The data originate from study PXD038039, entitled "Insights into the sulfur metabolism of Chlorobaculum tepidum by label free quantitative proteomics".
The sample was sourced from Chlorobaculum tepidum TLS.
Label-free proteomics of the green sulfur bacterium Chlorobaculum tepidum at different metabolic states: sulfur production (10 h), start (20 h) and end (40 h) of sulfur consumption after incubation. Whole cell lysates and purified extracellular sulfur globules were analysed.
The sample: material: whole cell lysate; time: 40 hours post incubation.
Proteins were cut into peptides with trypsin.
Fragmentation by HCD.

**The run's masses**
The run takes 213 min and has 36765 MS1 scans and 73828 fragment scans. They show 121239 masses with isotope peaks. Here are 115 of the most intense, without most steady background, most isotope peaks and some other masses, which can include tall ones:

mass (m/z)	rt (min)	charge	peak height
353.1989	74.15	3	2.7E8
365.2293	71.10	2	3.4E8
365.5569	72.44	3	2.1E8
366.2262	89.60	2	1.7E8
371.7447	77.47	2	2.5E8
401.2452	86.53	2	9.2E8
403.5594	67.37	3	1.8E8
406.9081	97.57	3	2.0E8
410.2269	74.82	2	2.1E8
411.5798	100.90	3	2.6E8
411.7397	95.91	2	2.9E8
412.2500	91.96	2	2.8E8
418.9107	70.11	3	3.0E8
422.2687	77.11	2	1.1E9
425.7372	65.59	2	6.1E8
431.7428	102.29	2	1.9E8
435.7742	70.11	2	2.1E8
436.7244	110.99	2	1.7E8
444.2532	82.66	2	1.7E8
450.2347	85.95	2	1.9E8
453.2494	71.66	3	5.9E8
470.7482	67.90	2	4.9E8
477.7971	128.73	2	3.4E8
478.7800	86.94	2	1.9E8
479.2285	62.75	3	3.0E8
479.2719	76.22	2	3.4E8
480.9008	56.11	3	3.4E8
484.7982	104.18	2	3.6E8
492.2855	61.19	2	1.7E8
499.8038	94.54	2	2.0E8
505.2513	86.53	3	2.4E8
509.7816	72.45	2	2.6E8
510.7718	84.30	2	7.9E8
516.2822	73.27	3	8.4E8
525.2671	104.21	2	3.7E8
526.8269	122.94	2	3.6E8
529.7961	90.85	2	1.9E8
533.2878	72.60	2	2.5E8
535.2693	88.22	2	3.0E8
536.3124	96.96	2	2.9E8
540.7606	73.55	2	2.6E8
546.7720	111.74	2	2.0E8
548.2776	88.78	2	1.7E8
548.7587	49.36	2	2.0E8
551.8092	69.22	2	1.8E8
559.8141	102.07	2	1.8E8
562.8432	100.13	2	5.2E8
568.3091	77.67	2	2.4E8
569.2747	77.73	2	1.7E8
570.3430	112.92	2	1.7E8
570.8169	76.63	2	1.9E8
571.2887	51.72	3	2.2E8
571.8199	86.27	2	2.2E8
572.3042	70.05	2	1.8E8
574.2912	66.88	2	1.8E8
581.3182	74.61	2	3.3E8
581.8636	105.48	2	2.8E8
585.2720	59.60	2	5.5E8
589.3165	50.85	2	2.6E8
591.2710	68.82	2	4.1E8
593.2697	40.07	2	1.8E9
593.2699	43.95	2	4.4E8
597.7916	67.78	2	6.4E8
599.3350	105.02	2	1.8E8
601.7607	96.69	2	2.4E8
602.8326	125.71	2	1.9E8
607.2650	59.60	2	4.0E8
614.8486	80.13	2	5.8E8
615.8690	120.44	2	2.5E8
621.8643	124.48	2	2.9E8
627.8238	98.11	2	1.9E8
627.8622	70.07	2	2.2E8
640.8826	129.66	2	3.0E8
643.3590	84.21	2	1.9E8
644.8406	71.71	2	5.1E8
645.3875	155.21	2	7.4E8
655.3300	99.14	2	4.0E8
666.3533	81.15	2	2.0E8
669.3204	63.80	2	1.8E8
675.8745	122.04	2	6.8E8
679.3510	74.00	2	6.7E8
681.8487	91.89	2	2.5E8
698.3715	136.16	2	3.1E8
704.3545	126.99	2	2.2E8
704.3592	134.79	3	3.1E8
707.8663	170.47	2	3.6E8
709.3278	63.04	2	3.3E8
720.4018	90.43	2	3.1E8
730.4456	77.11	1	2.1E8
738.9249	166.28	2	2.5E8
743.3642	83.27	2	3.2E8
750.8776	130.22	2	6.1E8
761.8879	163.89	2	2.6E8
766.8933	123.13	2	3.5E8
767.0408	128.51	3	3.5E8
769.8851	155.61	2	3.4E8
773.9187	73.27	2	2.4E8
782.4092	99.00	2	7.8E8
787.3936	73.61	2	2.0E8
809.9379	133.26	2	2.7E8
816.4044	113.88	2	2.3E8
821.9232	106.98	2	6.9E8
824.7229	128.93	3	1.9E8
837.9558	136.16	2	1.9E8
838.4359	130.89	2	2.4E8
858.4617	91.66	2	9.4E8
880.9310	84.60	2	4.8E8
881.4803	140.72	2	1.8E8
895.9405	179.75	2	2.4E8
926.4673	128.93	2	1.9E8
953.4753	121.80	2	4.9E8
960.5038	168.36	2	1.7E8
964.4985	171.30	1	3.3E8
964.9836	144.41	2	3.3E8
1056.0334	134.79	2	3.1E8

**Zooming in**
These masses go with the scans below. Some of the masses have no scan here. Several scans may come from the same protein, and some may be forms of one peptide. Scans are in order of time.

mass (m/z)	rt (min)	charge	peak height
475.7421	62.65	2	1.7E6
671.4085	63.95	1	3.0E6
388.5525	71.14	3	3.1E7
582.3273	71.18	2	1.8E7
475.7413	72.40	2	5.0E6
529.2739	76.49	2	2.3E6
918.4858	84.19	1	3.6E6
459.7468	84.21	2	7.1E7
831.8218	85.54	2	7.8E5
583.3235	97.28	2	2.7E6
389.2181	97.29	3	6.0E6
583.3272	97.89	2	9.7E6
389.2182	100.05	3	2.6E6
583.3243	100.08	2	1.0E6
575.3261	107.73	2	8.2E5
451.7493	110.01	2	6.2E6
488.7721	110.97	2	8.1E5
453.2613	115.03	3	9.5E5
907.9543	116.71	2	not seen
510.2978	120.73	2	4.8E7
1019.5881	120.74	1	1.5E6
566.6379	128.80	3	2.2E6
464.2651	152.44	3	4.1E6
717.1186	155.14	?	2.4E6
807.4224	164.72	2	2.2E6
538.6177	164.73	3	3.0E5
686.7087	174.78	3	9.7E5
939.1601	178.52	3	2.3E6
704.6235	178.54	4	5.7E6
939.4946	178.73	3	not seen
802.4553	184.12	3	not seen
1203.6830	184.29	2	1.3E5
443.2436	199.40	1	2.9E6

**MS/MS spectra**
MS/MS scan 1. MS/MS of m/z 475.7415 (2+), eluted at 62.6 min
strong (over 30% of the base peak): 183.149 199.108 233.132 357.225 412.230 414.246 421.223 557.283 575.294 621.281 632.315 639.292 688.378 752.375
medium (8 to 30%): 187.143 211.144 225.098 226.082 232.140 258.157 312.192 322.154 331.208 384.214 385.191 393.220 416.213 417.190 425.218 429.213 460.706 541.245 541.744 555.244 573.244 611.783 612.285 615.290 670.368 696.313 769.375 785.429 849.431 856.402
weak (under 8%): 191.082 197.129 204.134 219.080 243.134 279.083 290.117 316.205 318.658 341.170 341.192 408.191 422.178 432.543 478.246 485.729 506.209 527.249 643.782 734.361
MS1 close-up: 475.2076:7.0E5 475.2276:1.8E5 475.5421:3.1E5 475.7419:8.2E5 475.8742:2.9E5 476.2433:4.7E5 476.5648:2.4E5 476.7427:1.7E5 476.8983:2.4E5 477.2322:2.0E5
Fragment matches: 322.15 [y2 +M[+15.9949]R], 421.22 [y3 +V], 639.29 [y4 +W[+31.9898]], 752.38 [y5 +I], 849.43 [y6 +P], 425.22 [y6^2+], 199.11 [b2 +TP], 312.19 [b3 +I], 258.16 [y2-CH4SO], 357.23 [y3-CH4SO], 575.29 [y4-CH4SO], 621.28 [y4-H2O], 688.38 [y5-CH4SO], 785.43 [y6-CH4SO], 393.22 [y6-CH4SO^2+], 429.21 [int(PIW[+31.9898])]
Sequence: TPIW[+31.9898]VM[+15.9949]R - 90%
Protein: Uroporphyrinogen decarboxylase (hemE, Q8KAW2)

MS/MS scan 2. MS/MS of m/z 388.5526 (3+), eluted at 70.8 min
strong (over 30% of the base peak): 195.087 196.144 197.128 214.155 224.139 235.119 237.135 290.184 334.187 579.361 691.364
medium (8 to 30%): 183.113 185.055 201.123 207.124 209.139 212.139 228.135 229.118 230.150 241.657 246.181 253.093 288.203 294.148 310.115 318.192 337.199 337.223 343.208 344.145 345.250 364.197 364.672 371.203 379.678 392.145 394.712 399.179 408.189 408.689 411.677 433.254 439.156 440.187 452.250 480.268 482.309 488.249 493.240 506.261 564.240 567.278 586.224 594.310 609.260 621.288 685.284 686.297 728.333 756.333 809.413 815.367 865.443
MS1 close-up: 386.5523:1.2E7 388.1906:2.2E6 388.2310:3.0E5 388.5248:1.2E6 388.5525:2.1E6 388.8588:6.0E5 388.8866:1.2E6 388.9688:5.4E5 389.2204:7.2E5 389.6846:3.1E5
Fragment matches: 246.18 [y2 +VK], 345.25 [y3 +V], 482.31 [y4 +H], 241.66 [y4^2+], 579.36 [y5 +P], 290.18 [y5^2+], 809.41 [y7 +DD], 224.14 [b2-H2O], 337.22 [b3-H2O], 452.25 [b4-H2O], 567.28 [b5-H2O], 214.16 [a2], 334.19 [int(PHV)], 344.15 [int(IDD)], 433.25 [int(PHVV)]
Sequence: QIIDDPHVVK - 99%
Protein: 3-deoxy-manno-octulosonate cytidylyltransferase (kdsB, Q8KBF7)

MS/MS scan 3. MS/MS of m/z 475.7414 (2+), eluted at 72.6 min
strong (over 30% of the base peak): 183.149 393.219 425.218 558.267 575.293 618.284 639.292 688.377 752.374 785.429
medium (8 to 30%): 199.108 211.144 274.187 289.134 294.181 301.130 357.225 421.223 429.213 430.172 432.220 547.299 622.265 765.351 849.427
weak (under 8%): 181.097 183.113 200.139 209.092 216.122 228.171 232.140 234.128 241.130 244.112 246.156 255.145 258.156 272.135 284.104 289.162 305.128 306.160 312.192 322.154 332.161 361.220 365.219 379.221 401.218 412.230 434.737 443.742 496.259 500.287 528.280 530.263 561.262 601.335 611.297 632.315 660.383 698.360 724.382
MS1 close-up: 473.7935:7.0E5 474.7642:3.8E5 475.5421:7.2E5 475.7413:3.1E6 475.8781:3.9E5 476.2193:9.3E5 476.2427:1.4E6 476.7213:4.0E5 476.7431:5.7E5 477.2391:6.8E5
The same precursor as scan 1, but 10 min later. Shared peaks include scan 1's b2, b3, y2, y3, y4, y5, y6 and y6^2+.
Fragment matches: 322.15 [y2 +M[+15.9949]R], 421.22 [y3 +V], 639.29 [y4 +W[+31.9898]], 752.37 [y5 +I], 849.43 [y6 +P], 425.22 [y6^2+], 199.11 [b2 +TP], 312.19 [b3 +I], 530.26 [b4 +W[+31.9898]], 258.16 [y2-CH4SO], 305.13 [y2-NH3], 357.23 [y3-CH4SO], 575.29 [y4-CH4SO], 622.27 [y4-NH3], 688.38 [y5-CH4SO], 785.43 [y6-CH4SO], 393.22 [y6-CH4SO^2+], 181.10 [b2-H2O], 294.18 [b3-H2O], 443.74 [precursor-CH4SO^2+], 429.21 [int(PIW[+31.9898])], 528.28 [int(PIW[+31.9898]V)]
Sequence: TPIW[+31.9898]VM[+15.9949]R - 90%
Protein: Uroporphyrinogen decarboxylase (hemE, Q8KAW2)

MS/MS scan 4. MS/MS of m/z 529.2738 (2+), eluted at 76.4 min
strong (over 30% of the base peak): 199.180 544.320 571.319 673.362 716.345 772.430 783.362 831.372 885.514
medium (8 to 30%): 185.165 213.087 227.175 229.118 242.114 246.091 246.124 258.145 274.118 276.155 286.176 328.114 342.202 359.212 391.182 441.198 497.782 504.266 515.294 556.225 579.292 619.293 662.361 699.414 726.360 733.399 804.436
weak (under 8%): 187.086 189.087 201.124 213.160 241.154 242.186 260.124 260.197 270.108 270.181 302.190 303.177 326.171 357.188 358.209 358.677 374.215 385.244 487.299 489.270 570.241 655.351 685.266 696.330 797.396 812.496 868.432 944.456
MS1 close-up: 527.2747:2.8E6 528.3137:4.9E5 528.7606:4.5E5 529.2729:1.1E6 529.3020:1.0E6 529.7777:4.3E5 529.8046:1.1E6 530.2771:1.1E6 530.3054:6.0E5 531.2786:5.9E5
Fragment matches: 276.16 [y2 +EK], 391.18 [y3 +D], 504.27 [y4 +I], 619.29 [y5 +D], 716.35 [y6 +P], 358.68 [y6^2+], 831.37 [y7 +D], 944.46 [y8 +I], 227.18 [b2 +LI], 342.20 [b3 +D], 258.15 [y2-H2O], 199.18 [a2], 326.17 [int(IDP)], 328.11 [int(DPD)], 441.20 [int(IDPD)], 570.24 [int(PDIDE)]
Sequence: LIDPDIDEK - 99%
Protein: Uroporphyrinogen decarboxylase (hemE, Q8KAW2)
Likely interfering peptide: TAIVEGIAQR [z=2] - 286.18 [b3], 303.18 [y2], 374.22 [y3], 385.24 [b4], 487.30 [y4], 544.32 [y5], 673.36 [y6], 772.43 [y7], 885.51 [y8]

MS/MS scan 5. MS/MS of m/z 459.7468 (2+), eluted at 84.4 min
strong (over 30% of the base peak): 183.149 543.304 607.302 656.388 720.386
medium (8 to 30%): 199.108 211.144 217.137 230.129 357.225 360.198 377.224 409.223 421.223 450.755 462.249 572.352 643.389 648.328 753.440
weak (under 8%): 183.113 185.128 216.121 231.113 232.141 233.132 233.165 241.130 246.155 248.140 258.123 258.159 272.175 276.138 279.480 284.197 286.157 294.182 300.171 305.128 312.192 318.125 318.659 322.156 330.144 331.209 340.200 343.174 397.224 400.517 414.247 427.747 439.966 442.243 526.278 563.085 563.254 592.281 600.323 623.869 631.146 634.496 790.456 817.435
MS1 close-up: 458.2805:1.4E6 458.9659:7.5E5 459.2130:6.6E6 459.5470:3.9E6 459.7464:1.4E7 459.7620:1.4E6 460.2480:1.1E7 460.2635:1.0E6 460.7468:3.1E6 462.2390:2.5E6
Compared with scan 3, the neutral mass is about 31.99 Da lighter. Shared peaks include that scan's b2, b3, y2 and y3. Moved by the same mass, divided by the ion's charge: that scan's y4 to 607.30, y5 to 720.39, y6 to 817.44, y6^2+ to 409.22.
Fragment matches: 322.16 [y2 +M[+15.9949]R], 421.22 [y3 +V], 607.30 [y4 +W], 720.39 [y5 +I], 817.44 [y6 +P], 409.22 [y6^2+], 199.11 [b2 +TP], 312.19 [b3 +I], 258.16 [y2-CH4SO], 305.13 [y2-NH3], 357.23 [y3-CH4SO], 543.30 [y4-CH4SO], 656.39 [y5-CH4SO], 753.44 [y6-CH4SO], 377.22 [y6-CH4SO^2+], 294.18 [b3-H2O], 284.20 [a3], 427.75 [precursor-CH4SO^2+], 397.22 [int(PIW)]
Sequence: TPIWVM[+15.9949]R - 99%
Protein: Uroporphyrinogen decarboxylase (hemE, Q8KAW2)

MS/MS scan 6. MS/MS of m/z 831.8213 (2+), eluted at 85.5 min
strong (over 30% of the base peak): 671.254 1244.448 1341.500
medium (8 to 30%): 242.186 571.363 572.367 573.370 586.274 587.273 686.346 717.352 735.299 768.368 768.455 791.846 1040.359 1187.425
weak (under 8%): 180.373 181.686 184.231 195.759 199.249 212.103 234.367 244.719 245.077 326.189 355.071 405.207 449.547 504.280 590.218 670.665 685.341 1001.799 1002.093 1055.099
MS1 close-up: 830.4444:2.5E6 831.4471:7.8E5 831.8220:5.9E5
Fragment matches: -
Sequence: no peptide assigned

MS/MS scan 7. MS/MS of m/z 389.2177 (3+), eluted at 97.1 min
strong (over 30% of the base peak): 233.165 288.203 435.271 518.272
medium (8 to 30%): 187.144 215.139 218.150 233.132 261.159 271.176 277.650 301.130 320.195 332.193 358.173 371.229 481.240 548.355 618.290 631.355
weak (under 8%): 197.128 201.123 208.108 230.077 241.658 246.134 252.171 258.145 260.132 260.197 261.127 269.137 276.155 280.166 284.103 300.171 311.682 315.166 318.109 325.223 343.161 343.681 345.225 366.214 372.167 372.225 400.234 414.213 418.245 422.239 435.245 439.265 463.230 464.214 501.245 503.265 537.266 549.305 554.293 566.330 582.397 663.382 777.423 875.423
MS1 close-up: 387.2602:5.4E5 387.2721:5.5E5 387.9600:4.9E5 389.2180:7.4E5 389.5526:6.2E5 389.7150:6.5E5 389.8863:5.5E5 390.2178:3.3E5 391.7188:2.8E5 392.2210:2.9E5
Fragment matches: 288.20 [y2 +IR], 435.27 [y3 +F], 548.36 [y4 +L], 663.38 [y5 +D], 332.19 [y5^2+], 777.42 [y6 +N], 261.13 [b2 +M[+15.9949]L], 503.27 [b4 +KN], 618.29 [b5 +D], 271.18 [y2-NH3], 418.25 [y3-NH3], 197.13 [b2-CH4SO], 325.22 [b3-CH4SO], 439.27 [b4-CH4SO], 554.29 [b5-CH4SO], 233.13 [a2], 230.08 [int(ND)], 233.17 [int(LF-CO)], 261.16 [int(LF)], 343.16 [int(NDL)], 358.17 [int(KND)]
Sequence: M[+15.9949]LKNDLFIR - 99%
Protein: Uroporphyrinogen decarboxylase (hemE, Q8KAW2)

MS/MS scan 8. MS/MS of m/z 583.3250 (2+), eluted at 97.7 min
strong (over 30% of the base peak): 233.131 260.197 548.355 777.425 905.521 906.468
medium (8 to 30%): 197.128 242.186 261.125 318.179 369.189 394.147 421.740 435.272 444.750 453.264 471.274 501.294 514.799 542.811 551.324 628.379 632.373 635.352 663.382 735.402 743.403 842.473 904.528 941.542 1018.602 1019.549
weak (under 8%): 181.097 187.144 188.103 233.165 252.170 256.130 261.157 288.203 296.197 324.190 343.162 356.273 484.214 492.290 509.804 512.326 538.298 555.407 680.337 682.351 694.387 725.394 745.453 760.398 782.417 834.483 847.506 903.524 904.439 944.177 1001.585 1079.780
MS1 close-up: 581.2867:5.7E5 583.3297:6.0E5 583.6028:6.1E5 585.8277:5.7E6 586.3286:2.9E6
Same neutral mass as scan 7, in a different charge state. Recurring here: scan 7's b2, y2, y3, y4, y5 and y6.
Fragment matches: 288.20 [y2 +IR], 435.27 [y3 +F], 548.36 [y4 +L], 663.38 [y5 +D], 777.43 [y6 +N], 905.52 [y7 +K], 453.26 [y7^2+], 1018.60 [y8 +L], 509.80 [y8^2+], 261.13 [b2 +M[+15.9949]L], 760.40 [y6-NH3], 444.75 [y7-NH3^2+], 1001.59 [y8-NH3], 501.29 [y8-NH3^2+], 197.13 [b2-CH4SO], 233.13 [a2], 551.32 [precursor-CH4SO^2+], 343.16 [int(NDL)]
Sequence: M[+15.9949]LKNDLFIR - 99%
Protein: Uroporphyrinogen decarboxylase (hemE, Q8KAW2)

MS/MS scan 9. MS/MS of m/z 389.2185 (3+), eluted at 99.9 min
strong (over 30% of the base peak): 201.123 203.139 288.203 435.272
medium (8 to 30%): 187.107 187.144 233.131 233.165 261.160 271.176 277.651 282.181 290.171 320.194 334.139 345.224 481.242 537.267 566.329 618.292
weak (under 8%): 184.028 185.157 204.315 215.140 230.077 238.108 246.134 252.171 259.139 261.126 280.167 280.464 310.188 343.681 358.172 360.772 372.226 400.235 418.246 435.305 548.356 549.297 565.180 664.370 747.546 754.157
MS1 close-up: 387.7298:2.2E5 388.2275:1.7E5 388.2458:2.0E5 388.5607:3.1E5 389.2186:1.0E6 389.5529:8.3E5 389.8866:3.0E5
The same neutral mass as scan 8, at another charge, but 2 min later. Shared peaks include scan 8's b2, y2, y3 and y4.
Fragment matches: 288.20 [y2 +IR], 435.27 [y3 +F], 548.36 [y4 +L], 261.13 [b2 +M[+15.9949]L], 618.29 [b5 +KND], 271.18 [y2-NH3], 418.25 [y3-NH3], 233.13 [a2], 358.17 [int(KND)]
Sequence: M[+15.9949]LKNDLFIR - 99%
Protein: Uroporphyrinogen decarboxylase (hemE, Q8KAW2)

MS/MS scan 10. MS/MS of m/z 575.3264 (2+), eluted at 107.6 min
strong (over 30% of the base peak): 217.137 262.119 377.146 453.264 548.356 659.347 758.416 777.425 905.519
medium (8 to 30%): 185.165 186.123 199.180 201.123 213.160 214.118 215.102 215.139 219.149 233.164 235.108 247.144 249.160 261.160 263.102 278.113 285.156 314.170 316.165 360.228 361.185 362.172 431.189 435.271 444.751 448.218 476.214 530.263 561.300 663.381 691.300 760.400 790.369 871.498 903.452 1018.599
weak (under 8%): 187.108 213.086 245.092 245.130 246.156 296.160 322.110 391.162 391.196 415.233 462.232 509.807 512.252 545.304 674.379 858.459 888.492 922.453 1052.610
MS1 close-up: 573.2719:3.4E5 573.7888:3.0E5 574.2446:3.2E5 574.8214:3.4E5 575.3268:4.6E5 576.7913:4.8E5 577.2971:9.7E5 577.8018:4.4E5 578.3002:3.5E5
Against scan 7, the neutral mass is about 15.99 Da lighter. Recurring here: that scan's y3, y4, y5 and y6. Moved by the same mass: that scan's b2 to 245.13.
Fragment matches: 435.27 [y3 +FIR], 548.36 [y4 +L], 663.38 [y5 +D], 777.43 [y6 +N], 905.52 [y7 +K], 453.26 [y7^2+], 1018.60 [y8 +L], 509.81 [y8^2+], 245.13 [b2 +ML], 760.40 [y6-NH3], 888.49 [y7-NH3], 444.75 [y7-NH3^2+], 217.14 [a2]
Sequence: MLKNDLFIR - 99%
Protein: Uroporphyrinogen decarboxylase (hemE, Q8KAW2)

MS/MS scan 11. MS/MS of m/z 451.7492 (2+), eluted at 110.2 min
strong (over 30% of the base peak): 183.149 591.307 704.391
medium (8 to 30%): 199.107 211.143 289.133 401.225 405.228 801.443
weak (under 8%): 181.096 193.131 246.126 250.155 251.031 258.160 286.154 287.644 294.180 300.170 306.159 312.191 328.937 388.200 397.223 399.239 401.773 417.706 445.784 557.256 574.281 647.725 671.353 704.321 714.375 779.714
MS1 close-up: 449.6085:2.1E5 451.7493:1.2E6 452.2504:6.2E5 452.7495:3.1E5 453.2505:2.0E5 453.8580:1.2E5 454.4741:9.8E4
Relative to scan 5, the neutral mass is about 16.00 Da lighter. Recurring here: that scan's b2 and b3. Moved by the same mass: scan 5's y2 to 306.16, y3 to 405.23, y4 to 591.31, y5 to 704.39, y6 to 801.44.
Fragment matches: 306.16 [y2 +MR], 405.23 [y3 +V], 591.31 [y4 +W], 704.39 [y5 +I], 801.44 [y6 +P], 401.23 [y6^2+], 199.11 [b2 +TP], 312.19 [b3 +I], 289.13 [y2-NH3], 388.20 [y3-NH3], 574.28 [y4-NH3], 287.64 [y4-NH3^2+], 181.10 [b2-H2O], 294.18 [b3-H2O], 183.15 [int(PI-CO)], 211.14 [int(PI)], 258.16 [int(WV-CO)], 286.15 [int(WV)], 300.17 [int(IW)], 397.22 [int(PIW)], 399.24 [int(IWV)]
Sequence: TPIWVMR - 99%
Protein: Uroporphyrinogen decarboxylase (hemE, Q8KAW2)

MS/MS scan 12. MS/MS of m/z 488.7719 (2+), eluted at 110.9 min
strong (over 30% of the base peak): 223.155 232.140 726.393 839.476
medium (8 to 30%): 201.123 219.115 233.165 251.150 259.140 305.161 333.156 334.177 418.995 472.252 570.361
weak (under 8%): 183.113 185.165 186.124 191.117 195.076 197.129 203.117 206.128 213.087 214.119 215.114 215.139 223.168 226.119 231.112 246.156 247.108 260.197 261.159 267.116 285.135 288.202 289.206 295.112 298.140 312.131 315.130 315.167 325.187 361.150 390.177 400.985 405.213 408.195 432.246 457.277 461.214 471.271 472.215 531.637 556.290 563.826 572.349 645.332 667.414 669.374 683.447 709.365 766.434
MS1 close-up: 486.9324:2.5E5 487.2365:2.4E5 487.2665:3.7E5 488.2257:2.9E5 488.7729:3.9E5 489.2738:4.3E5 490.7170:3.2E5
Fragment matches: 556.29 [y4], 669.37 [y5 +L], 726.39 [y6 +G], 839.48 [y7 +I], 251.15 [b2 +HI], 305.16 [y2-NH3], 709.37 [y6-NH3], 223.16 [a2], 191.12 [int(AF-CO)], 219.12 [int(AF)], 334.18 [int(GLY)], 405.21 [int(GLYA)]
Sequence: HIGLYAFR - 98%
Protein: 3-deoxy-manno-octulosonate cytidylyltransferase (kdsB, Q8KBF7)

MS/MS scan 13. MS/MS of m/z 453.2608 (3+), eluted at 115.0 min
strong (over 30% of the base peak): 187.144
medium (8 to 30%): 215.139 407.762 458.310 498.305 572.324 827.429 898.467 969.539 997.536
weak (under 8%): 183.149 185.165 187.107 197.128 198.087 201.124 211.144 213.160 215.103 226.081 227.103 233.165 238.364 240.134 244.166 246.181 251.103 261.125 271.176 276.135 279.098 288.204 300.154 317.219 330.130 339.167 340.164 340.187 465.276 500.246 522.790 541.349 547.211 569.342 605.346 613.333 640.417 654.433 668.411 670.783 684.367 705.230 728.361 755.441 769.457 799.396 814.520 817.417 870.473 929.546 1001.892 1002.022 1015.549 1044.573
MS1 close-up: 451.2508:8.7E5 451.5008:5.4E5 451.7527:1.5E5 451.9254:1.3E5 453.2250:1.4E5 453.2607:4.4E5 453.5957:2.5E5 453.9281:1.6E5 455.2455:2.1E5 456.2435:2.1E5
Fragment matches: 246.18 [y2 +VK], 317.22 [y3 +A], 814.52 [y7], 407.76 [y7^2+], 929.55 [y8 +D], 465.28 [y8^2+], 1044.57 [y9 +D], 522.79 [y9^2+], 572.32 [y10^2+ +V], 215.14 [b2 +TI], 197.13 [b2-H2O], 187.14 [a2], 185.17 [int(IV-CO)], 187.11 [int(VD-CO)], 213.16 [int(IV)], 215.10 [int(VD)], 300.15 [int(IDA)], 330.13 [int(VDD)], 498.31 [int(DIRI)], 500.25 [int(DDIR)]
Sequence: TIVDDIRIDAVK - 99%
Protein: hydroxymethylpyrimidine kinase (thiD, Q8KD78)

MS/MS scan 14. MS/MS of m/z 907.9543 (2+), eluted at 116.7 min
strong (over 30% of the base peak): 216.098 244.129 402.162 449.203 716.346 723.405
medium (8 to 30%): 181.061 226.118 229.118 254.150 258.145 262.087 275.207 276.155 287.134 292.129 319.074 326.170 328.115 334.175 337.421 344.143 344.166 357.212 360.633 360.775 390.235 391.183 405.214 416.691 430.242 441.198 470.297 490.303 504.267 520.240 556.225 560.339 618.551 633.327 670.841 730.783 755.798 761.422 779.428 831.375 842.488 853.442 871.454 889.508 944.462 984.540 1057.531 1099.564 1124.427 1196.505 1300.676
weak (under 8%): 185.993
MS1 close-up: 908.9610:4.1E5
Compared with scan 4, this peptide measures about 757.36 Da heavier. Shared peaks include scan 4's y2, y3, y4, y6, y7 and y8. Moved by the same mass: that scan's b2 to 984.54 (b9 here), b3 to 1099.56 (b10 here).
Fragment matches: 276.16 [y2 +EK], 391.18 [y3 +D], 504.27 [y4 +I], 716.35 [y6 +PD], 831.38 [y7 +D], 944.46 [y8 +I], 1057.53 [y9 +L], 1300.68 [y11 +DK], 216.10 [b2 +SQ], 287.13 [b3 +A], 402.16 [b4 +D], 871.45 [b8], 984.54 [b9 +I], 1099.56 [b10 +D], 258.15 [y2-H2O], 853.44 [b8-H2O], 229.12 [int(DI)], 244.13 [int(DK)], 326.17 [int(IDP)], 328.12 [int(DPD)], 344.14 [int(DID)], 357.21 [int(IDK)], 441.20 [int(IDPD)], 470.30 [int(IDKL)]
Sequence: SQADIDKLIDPDIDEK - 99%
Protein: Uroporphyrinogen decarboxylase (hemE, Q8KAW2)

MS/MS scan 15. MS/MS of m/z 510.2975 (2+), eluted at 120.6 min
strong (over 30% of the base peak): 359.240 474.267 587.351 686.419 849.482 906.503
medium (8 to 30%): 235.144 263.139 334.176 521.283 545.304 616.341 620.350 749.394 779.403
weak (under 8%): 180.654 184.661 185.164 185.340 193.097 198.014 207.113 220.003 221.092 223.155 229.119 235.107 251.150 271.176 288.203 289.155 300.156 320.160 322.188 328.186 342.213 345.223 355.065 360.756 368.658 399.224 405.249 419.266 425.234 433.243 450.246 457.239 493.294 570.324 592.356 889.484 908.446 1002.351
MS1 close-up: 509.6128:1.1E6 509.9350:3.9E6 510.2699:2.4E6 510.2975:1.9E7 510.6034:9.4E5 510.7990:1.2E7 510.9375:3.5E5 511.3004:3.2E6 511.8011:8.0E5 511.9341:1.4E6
Fragment matches: 288.20 [y2 +IR], 359.24 [y3 +A], 474.27 [y4 +D], 587.35 [y5 +L], 686.42 [y6 +V], 849.48 [y7 +Y], 906.50 [y8 +G], 334.18 [b3 +LGY], 433.24 [b4 +V], 271.18 [y2-NH3], 342.21 [y3-NH3], 457.24 [y4-NH3], 570.32 [y5-NH3], 889.48 [y8-NH3], 405.25 [a4], 193.10 [int(GY-CO)], 221.09 [int(GY)], 229.12 [int(LD)], 235.14 [int(YV-CO)], 263.14 [int(YV)], 300.16 [int(LDA)], 320.16 [int(GYV)], 328.19 [int(VLD)], 399.22 [int(VLDA)]
Sequence: LGYVLDAIR - 99%
Protein: Uroporphyrinogen decarboxylase (hemE, Q8KAW2)

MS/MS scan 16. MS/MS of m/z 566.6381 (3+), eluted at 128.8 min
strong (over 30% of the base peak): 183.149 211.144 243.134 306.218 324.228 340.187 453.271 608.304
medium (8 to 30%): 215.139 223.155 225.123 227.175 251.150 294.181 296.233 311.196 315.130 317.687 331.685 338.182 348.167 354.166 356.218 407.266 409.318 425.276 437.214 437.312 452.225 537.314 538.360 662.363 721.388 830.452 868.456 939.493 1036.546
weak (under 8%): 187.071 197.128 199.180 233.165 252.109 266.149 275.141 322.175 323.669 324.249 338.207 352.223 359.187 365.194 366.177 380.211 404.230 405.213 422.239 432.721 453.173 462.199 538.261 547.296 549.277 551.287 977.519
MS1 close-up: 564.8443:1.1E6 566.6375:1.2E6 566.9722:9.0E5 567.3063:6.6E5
Fragment matches: 294.18 [y2 +FK], 422.24 [y3 +Q], 551.29 [y4 +E], 608.30 [y5 +G], 721.39 [y6 +I], 868.46 [y7 +F], 939.49 [y8 +A], 1036.55 [y9 +P], 338.18 [b3 +SIH], 452.23 [b4 +N], 662.36 [b6 +IP], 331.69 [b6^2+], 380.21 [b7^2+ +P], 830.45 [b8 +A], 977.52 [b9 +F], 404.23 [y3-H2O], 405.21 [y3-NH3], 547.30 [b5-H2O], 266.15 [int(PPA)], 315.13 [int(GEQ)], 365.19 [int(IHN)], 462.20 [int(GEQF)]
Sequence: SIHNIPPAFIGEQFK - 98%
Protein: hydroxymethylpyrimidine kinase (thiD, Q8KD78)

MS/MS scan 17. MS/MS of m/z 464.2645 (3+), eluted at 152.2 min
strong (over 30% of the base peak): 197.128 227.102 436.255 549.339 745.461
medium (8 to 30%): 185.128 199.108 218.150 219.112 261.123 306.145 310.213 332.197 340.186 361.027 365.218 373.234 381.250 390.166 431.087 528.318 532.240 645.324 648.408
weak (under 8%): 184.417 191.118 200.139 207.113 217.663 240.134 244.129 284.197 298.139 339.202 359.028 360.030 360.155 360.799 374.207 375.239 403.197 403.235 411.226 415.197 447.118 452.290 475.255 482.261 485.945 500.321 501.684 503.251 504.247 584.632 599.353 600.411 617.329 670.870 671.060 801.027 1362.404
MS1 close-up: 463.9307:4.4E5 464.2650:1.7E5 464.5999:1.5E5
Fragment matches: 218.15 [y2 +AK], 365.22 [y3 +F], 436.26 [y4 +A], 549.34 [y5 +I], 648.41 [y6 +V], 745.46 [y7 +P], 373.23 [y7^2+], 306.15 [b3 +AAY], 403.20 [b4 +P], 532.24 [b5 +E], 645.32 [b6 +I], 200.14 [y2-H2O], 504.25 [a5], 617.33 [a6], 284.20 [int(VIA)], 310.21 [int(IPV)], 332.20 [int(IAF)], 340.19 [int(PEI)], 381.25 [int(PVIA)], 390.17 [int(YPE)], 403.24 [int(IAFA)], 503.25 [int(YPEI)], 528.32 [int(PVIAF)], 599.35 [int(PVIAFA)]
Sequence: AAYPEIPVIAFAK picked at isotope +1 - 99%
Protein: Uroporphyrinogen decarboxylase (hemE, Q8KAW2)

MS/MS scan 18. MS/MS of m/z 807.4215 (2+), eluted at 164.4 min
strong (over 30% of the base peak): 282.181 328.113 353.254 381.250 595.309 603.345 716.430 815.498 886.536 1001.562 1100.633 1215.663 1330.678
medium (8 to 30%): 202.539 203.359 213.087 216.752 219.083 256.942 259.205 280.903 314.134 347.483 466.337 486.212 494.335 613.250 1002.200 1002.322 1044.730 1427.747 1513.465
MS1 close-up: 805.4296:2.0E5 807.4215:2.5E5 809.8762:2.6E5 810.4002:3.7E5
Fragment matches: 603.35 [y5], 716.43 [y6 +L], 815.50 [y7 +V], 886.54 [y8 +A], 1001.56 [y9 +D], 1100.63 [y10 +V], 1215.66 [y11 +D], 1330.68 [y12 +D], 1427.75 [y13 +P], 213.09 [int(PD)], 328.11 [int(PDD)], 613.25 [int(PDDVDA)]
Sequence: VSPDDVDAVLSVIER - 99%
Protein: Ferredoxin, 2Fe-2S (CT1655, Q8KBX7)

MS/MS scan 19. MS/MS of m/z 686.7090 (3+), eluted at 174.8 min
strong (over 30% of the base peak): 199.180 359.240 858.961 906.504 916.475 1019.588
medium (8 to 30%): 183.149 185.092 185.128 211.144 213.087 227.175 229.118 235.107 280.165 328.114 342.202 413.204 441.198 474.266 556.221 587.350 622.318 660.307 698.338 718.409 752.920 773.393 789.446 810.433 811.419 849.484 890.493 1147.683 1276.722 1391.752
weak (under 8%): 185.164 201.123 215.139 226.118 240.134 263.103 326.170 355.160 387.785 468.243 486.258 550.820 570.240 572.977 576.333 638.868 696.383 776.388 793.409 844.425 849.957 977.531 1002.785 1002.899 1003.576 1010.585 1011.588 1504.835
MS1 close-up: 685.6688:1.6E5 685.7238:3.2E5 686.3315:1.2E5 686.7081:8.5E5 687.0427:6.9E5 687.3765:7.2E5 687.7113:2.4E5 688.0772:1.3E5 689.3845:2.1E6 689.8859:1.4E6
Relative to scan 4, this peptide measures about 1000.57 Da heavier. Shared peaks include scan 4's b2 and b3. Moved by the same mass, divided by the ion's charge: scan 4's y2 to 1276.72 (y11 here), y3 to 1391.75 (y12 here), y4 to 1504.84 (y13 here), y6^2+ to 858.96 (y15^2+ here).
Fragment matches: 359.24 [y3 +AIR], 474.27 [y4 +D], 587.35 [y5 +L], 849.48 [y7 +YV], 906.50 [y8 +G], 1019.59 [y9 +L], 1147.68 [y10 +K], 1276.72 [y11 +E], 638.87 [y11^2+], 1391.75 [y12 +D], 696.38 [y12^2+], 1504.84 [y13 +I], 752.92 [y13^2+], 810.43 [y14^2+ +D], 858.96 [y15^2+ +P], 572.98 [y15^3+], 916.48 [y16^2+ +D], 227.18 [b2 +LI], 342.20 [b3 +D], 849.96 [y15-H2O^2+], 199.18 [a2], 185.09 [int(DP-CO)], 185.13 [int(AI)], 201.12 [int(ID-CO)], 213.09 [int(DP)], 229.12 [int(ID)], 326.17 [int(IDP)], 328.11 [int(DPD)], 441.20 [int(IDPD)], 486.26 [int(IDEK)], 570.24 [int(PDIDE)], 698.34 [int(PDIDEK)]
Sequence: LIDPDIDEKLGYVLDAIR - 99%
Protein: Uroporphyrinogen decarboxylase (hemE, Q8KAW2)

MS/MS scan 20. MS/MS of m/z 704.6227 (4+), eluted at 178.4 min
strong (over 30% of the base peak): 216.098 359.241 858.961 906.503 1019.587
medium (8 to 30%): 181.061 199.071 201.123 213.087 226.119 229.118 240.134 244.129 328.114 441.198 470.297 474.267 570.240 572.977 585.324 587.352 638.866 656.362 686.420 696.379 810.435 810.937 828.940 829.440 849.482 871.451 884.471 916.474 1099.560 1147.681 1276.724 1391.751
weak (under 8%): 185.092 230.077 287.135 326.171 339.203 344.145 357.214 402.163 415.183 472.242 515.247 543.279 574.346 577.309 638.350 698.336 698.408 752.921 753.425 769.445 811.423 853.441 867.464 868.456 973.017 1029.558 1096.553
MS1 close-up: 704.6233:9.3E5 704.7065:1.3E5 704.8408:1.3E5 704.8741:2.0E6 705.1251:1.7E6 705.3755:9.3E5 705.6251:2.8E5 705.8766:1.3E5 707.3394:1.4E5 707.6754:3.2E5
Compared with scan 19, the neutral mass is about 757.36 Da heavier. The peaks in common include that scan's y11^2+, y12, y12^2+, y13^2+, y14^2+, y15^2+, y15^3+ and y16^2+. Shifted by that mass: that scan's b3 to 1099.56 (b10 here).
Fragment matches: 359.24 [y3 +AIR], 474.27 [y4 +D], 587.35 [y5 +L], 686.42 [y6 +V], 849.48 [y7 +Y], 906.50 [y8 +G], 1019.59 [y9 +L], 1147.68 [y10 +K], 574.35 [y10^2+], 1276.72 [y11 +E], 638.87 [y11^2+], 1391.75 [y12 +D], 696.38 [y12^2+], 752.92 [y13^2+ +I], 810.44 [y14^2+ +D], 858.96 [y15^2+ +P], 572.98 [y15^3+], 916.47 [y16^2+ +D], 973.02 [y17^2+ +I], 1029.56 [y18^2+ +L], 867.46 [y23^3+], 216.10 [b2 +SQ], 287.14 [b3 +A], 402.16 [b4 +D], 515.25 [b5 +I], 871.45 [b8 +DKL], 1099.56 [b10 +ID], 199.07 [b2-NH3], 853.44 [b8-H2O], 185.09 [int(DP-CO)], 201.12 [int(DI-CO)], 213.09 [int(DP)], 229.12 [int(DI)], 244.13 [int(DK)], 326.17 [int(IDP)], 328.11 [int(DPD)], 344.15 [int(DID)], 357.21 [int(IDK)], 415.18 [int(ADID)], 441.20 [int(IDPD)], 470.30 [int(IDKL)], 472.24 [int(DIDK)], 570.24 [int(PDIDE)], 698.34 [int(PDIDEK)], 753.43 [y13^2+ isotope], 810.94 [y14^2+ isotope]
Sequence: SQADIDKLIDPDIDEKLGYVLDAIR - 99%
Protein: Uroporphyrinogen decarboxylase (hemE, Q8KAW2)

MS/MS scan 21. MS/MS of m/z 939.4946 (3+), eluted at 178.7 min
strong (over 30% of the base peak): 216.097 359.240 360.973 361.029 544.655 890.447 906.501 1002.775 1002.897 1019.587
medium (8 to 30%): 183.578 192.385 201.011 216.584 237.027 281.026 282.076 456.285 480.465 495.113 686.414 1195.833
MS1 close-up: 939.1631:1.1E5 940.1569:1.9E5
Fragment matches: 359.24 [y3 +AIR], 686.41 [y6 +VLD], 906.50 [y8 +GY], 1019.59 [y9 +L], 216.10 [b2 +SQ]
Sequence: SQADIDKLIDPDIDEKLGYVLDAIR picked at isotope +1 - 60%; or something else - 40%
Protein: Uroporphyrinogen decarboxylase (hemE, Q8KAW2), if the peptide is right

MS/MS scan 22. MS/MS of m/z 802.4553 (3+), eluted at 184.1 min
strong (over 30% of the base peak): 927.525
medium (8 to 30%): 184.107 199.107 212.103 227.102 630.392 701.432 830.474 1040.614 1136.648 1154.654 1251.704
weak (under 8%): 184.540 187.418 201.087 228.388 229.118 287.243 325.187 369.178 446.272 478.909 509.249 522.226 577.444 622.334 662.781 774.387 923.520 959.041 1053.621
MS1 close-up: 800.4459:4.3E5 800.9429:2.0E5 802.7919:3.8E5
Fragment matches: 446.27 [y4], 630.39 [y6 +AI], 701.43 [y7 +A], 830.47 [y8 +E], 927.53 [y9 +P], 1040.61 [y10 +L], 1053.62 [b9], 1154.65 [b10 +T], 1251.70 [b11 +P], 509.25 [b4-NH3], 622.33 [b5-NH3], 1136.65 [b10-H2O], 184.11 [int(PN-CO)], 199.11 [int(TP)], 201.09 [int(EA)], 212.10 [int(PN)], 227.10 [int(PE)], 325.19 [int(PNL)], 369.18 [int(PEAA)]
Sequence: QLFHLTSLITPNLPEAAILTGR - 90%
Protein: hydroxymethylpyrimidine kinase (thiD, Q8KD78)

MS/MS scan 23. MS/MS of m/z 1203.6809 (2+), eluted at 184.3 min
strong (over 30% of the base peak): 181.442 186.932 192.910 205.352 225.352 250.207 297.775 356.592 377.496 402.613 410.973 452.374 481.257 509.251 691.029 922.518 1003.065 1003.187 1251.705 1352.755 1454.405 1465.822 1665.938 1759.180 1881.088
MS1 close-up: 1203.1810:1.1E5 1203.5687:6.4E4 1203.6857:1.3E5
Fragment matches: 1352.76 [y13], 1465.82 [y14 +I], 1665.94 [y16 +SL], 1251.71 [b11], 509.25 [b4-NH3], 922.52 [b8-H2O]
Sequence: QLFHLTSLITPNLPEAAILTGR picked at isotope +1 - 60%; or something else - 40%
Protein: hydroxymethylpyrimidine kinase (thiD, Q8KD78), if the peptide is right

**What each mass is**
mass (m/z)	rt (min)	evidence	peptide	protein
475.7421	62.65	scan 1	TPIW[+31.9898]VM[+15.9949]R	hemE
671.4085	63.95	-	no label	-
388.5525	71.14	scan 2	QIIDDPHVVK	kdsB
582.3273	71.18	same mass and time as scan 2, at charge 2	QIIDDPHVVK	kdsB
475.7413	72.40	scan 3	TPIW[+31.9898]VM[+15.9949]R	hemE
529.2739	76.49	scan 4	LIDPDIDEK	hemE
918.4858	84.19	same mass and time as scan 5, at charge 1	TPIWVM[+15.9949]R	hemE
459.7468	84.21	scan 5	TPIWVM[+15.9949]R	hemE
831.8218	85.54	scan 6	no label	-
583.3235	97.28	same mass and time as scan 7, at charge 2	M[+15.9949]LKNDLFIR	hemE
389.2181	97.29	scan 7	M[+15.9949]LKNDLFIR	hemE
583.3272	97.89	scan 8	M[+15.9949]LKNDLFIR	hemE
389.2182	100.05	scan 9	M[+15.9949]LKNDLFIR	hemE
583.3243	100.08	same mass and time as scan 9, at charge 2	M[+15.9949]LKNDLFIR	hemE
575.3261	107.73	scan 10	MLKNDLFIR	hemE
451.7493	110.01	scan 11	TPIWVMR	hemE
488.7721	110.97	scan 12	HIGLYAFR	kdsB
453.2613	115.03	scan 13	TIVDDIRIDAVK	thiD
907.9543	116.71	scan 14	SQADIDKLIDPDIDEK	hemE
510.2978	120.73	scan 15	LGYVLDAIR	hemE
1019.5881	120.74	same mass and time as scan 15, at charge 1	LGYVLDAIR	hemE
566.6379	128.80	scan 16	SIHNIPPAFIGEQFK	thiD
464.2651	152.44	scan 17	AAYPEIPVIAFAK picked at isotope +1	hemE
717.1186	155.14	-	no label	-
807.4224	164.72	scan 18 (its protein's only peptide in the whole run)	VSPDDVDAVLSVIER	Ferredoxin, 2Fe-2S (Q8KBX7) (rests on one peptide)
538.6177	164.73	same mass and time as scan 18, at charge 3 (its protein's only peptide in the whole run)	VSPDDVDAVLSVIER	Ferredoxin, 2Fe-2S (Q8KBX7) (rests on one peptide)
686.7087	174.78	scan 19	LIDPDIDEKLGYVLDAIR	hemE
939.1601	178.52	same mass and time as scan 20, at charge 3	SQADIDKLIDPDIDEKLGYVLDAIR	hemE
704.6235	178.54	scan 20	SQADIDKLIDPDIDEKLGYVLDAIR	hemE
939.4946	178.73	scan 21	SQADIDKLIDPDIDEKLGYVLDAIR picked at isotope +1 (uncertain)	hemE, if the peptide is right
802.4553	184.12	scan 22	QLFHLTSLITPNLPEAAILTGR	thiD
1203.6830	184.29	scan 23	QLFHLTSLITPNLPEAAILTGR picked at isotope +1 (uncertain)	thiD, if the peptide is right
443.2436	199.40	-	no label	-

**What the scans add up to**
- Scans 1, 3, 4, 5, 7, 8, 9, 10, 11, 14, 15, 17, 19 and 20: 8 peptides of Uroporphyrinogen decarboxylase (hemE, Q8KAW2). These scans cover residues 1-9, 19-25, 102-126 and 233-245 of its 351 residues. Scan 21 may belong here too.
- Scans 2 and 12: 2 peptides of 3-deoxy-manno-octulosonate cytidylyltransferase (kdsB, Q8KBF7). These scans cover residues 136-145 and 177-184 of its 248 residues.
- Scans 13, 16 and 22: 3 peptides of hydroxymethylpyrimidine kinase (thiD, Q8KD78). These scans cover residues 53-79 and 129-150 of its 277 residues. Scan 23 may belong here too.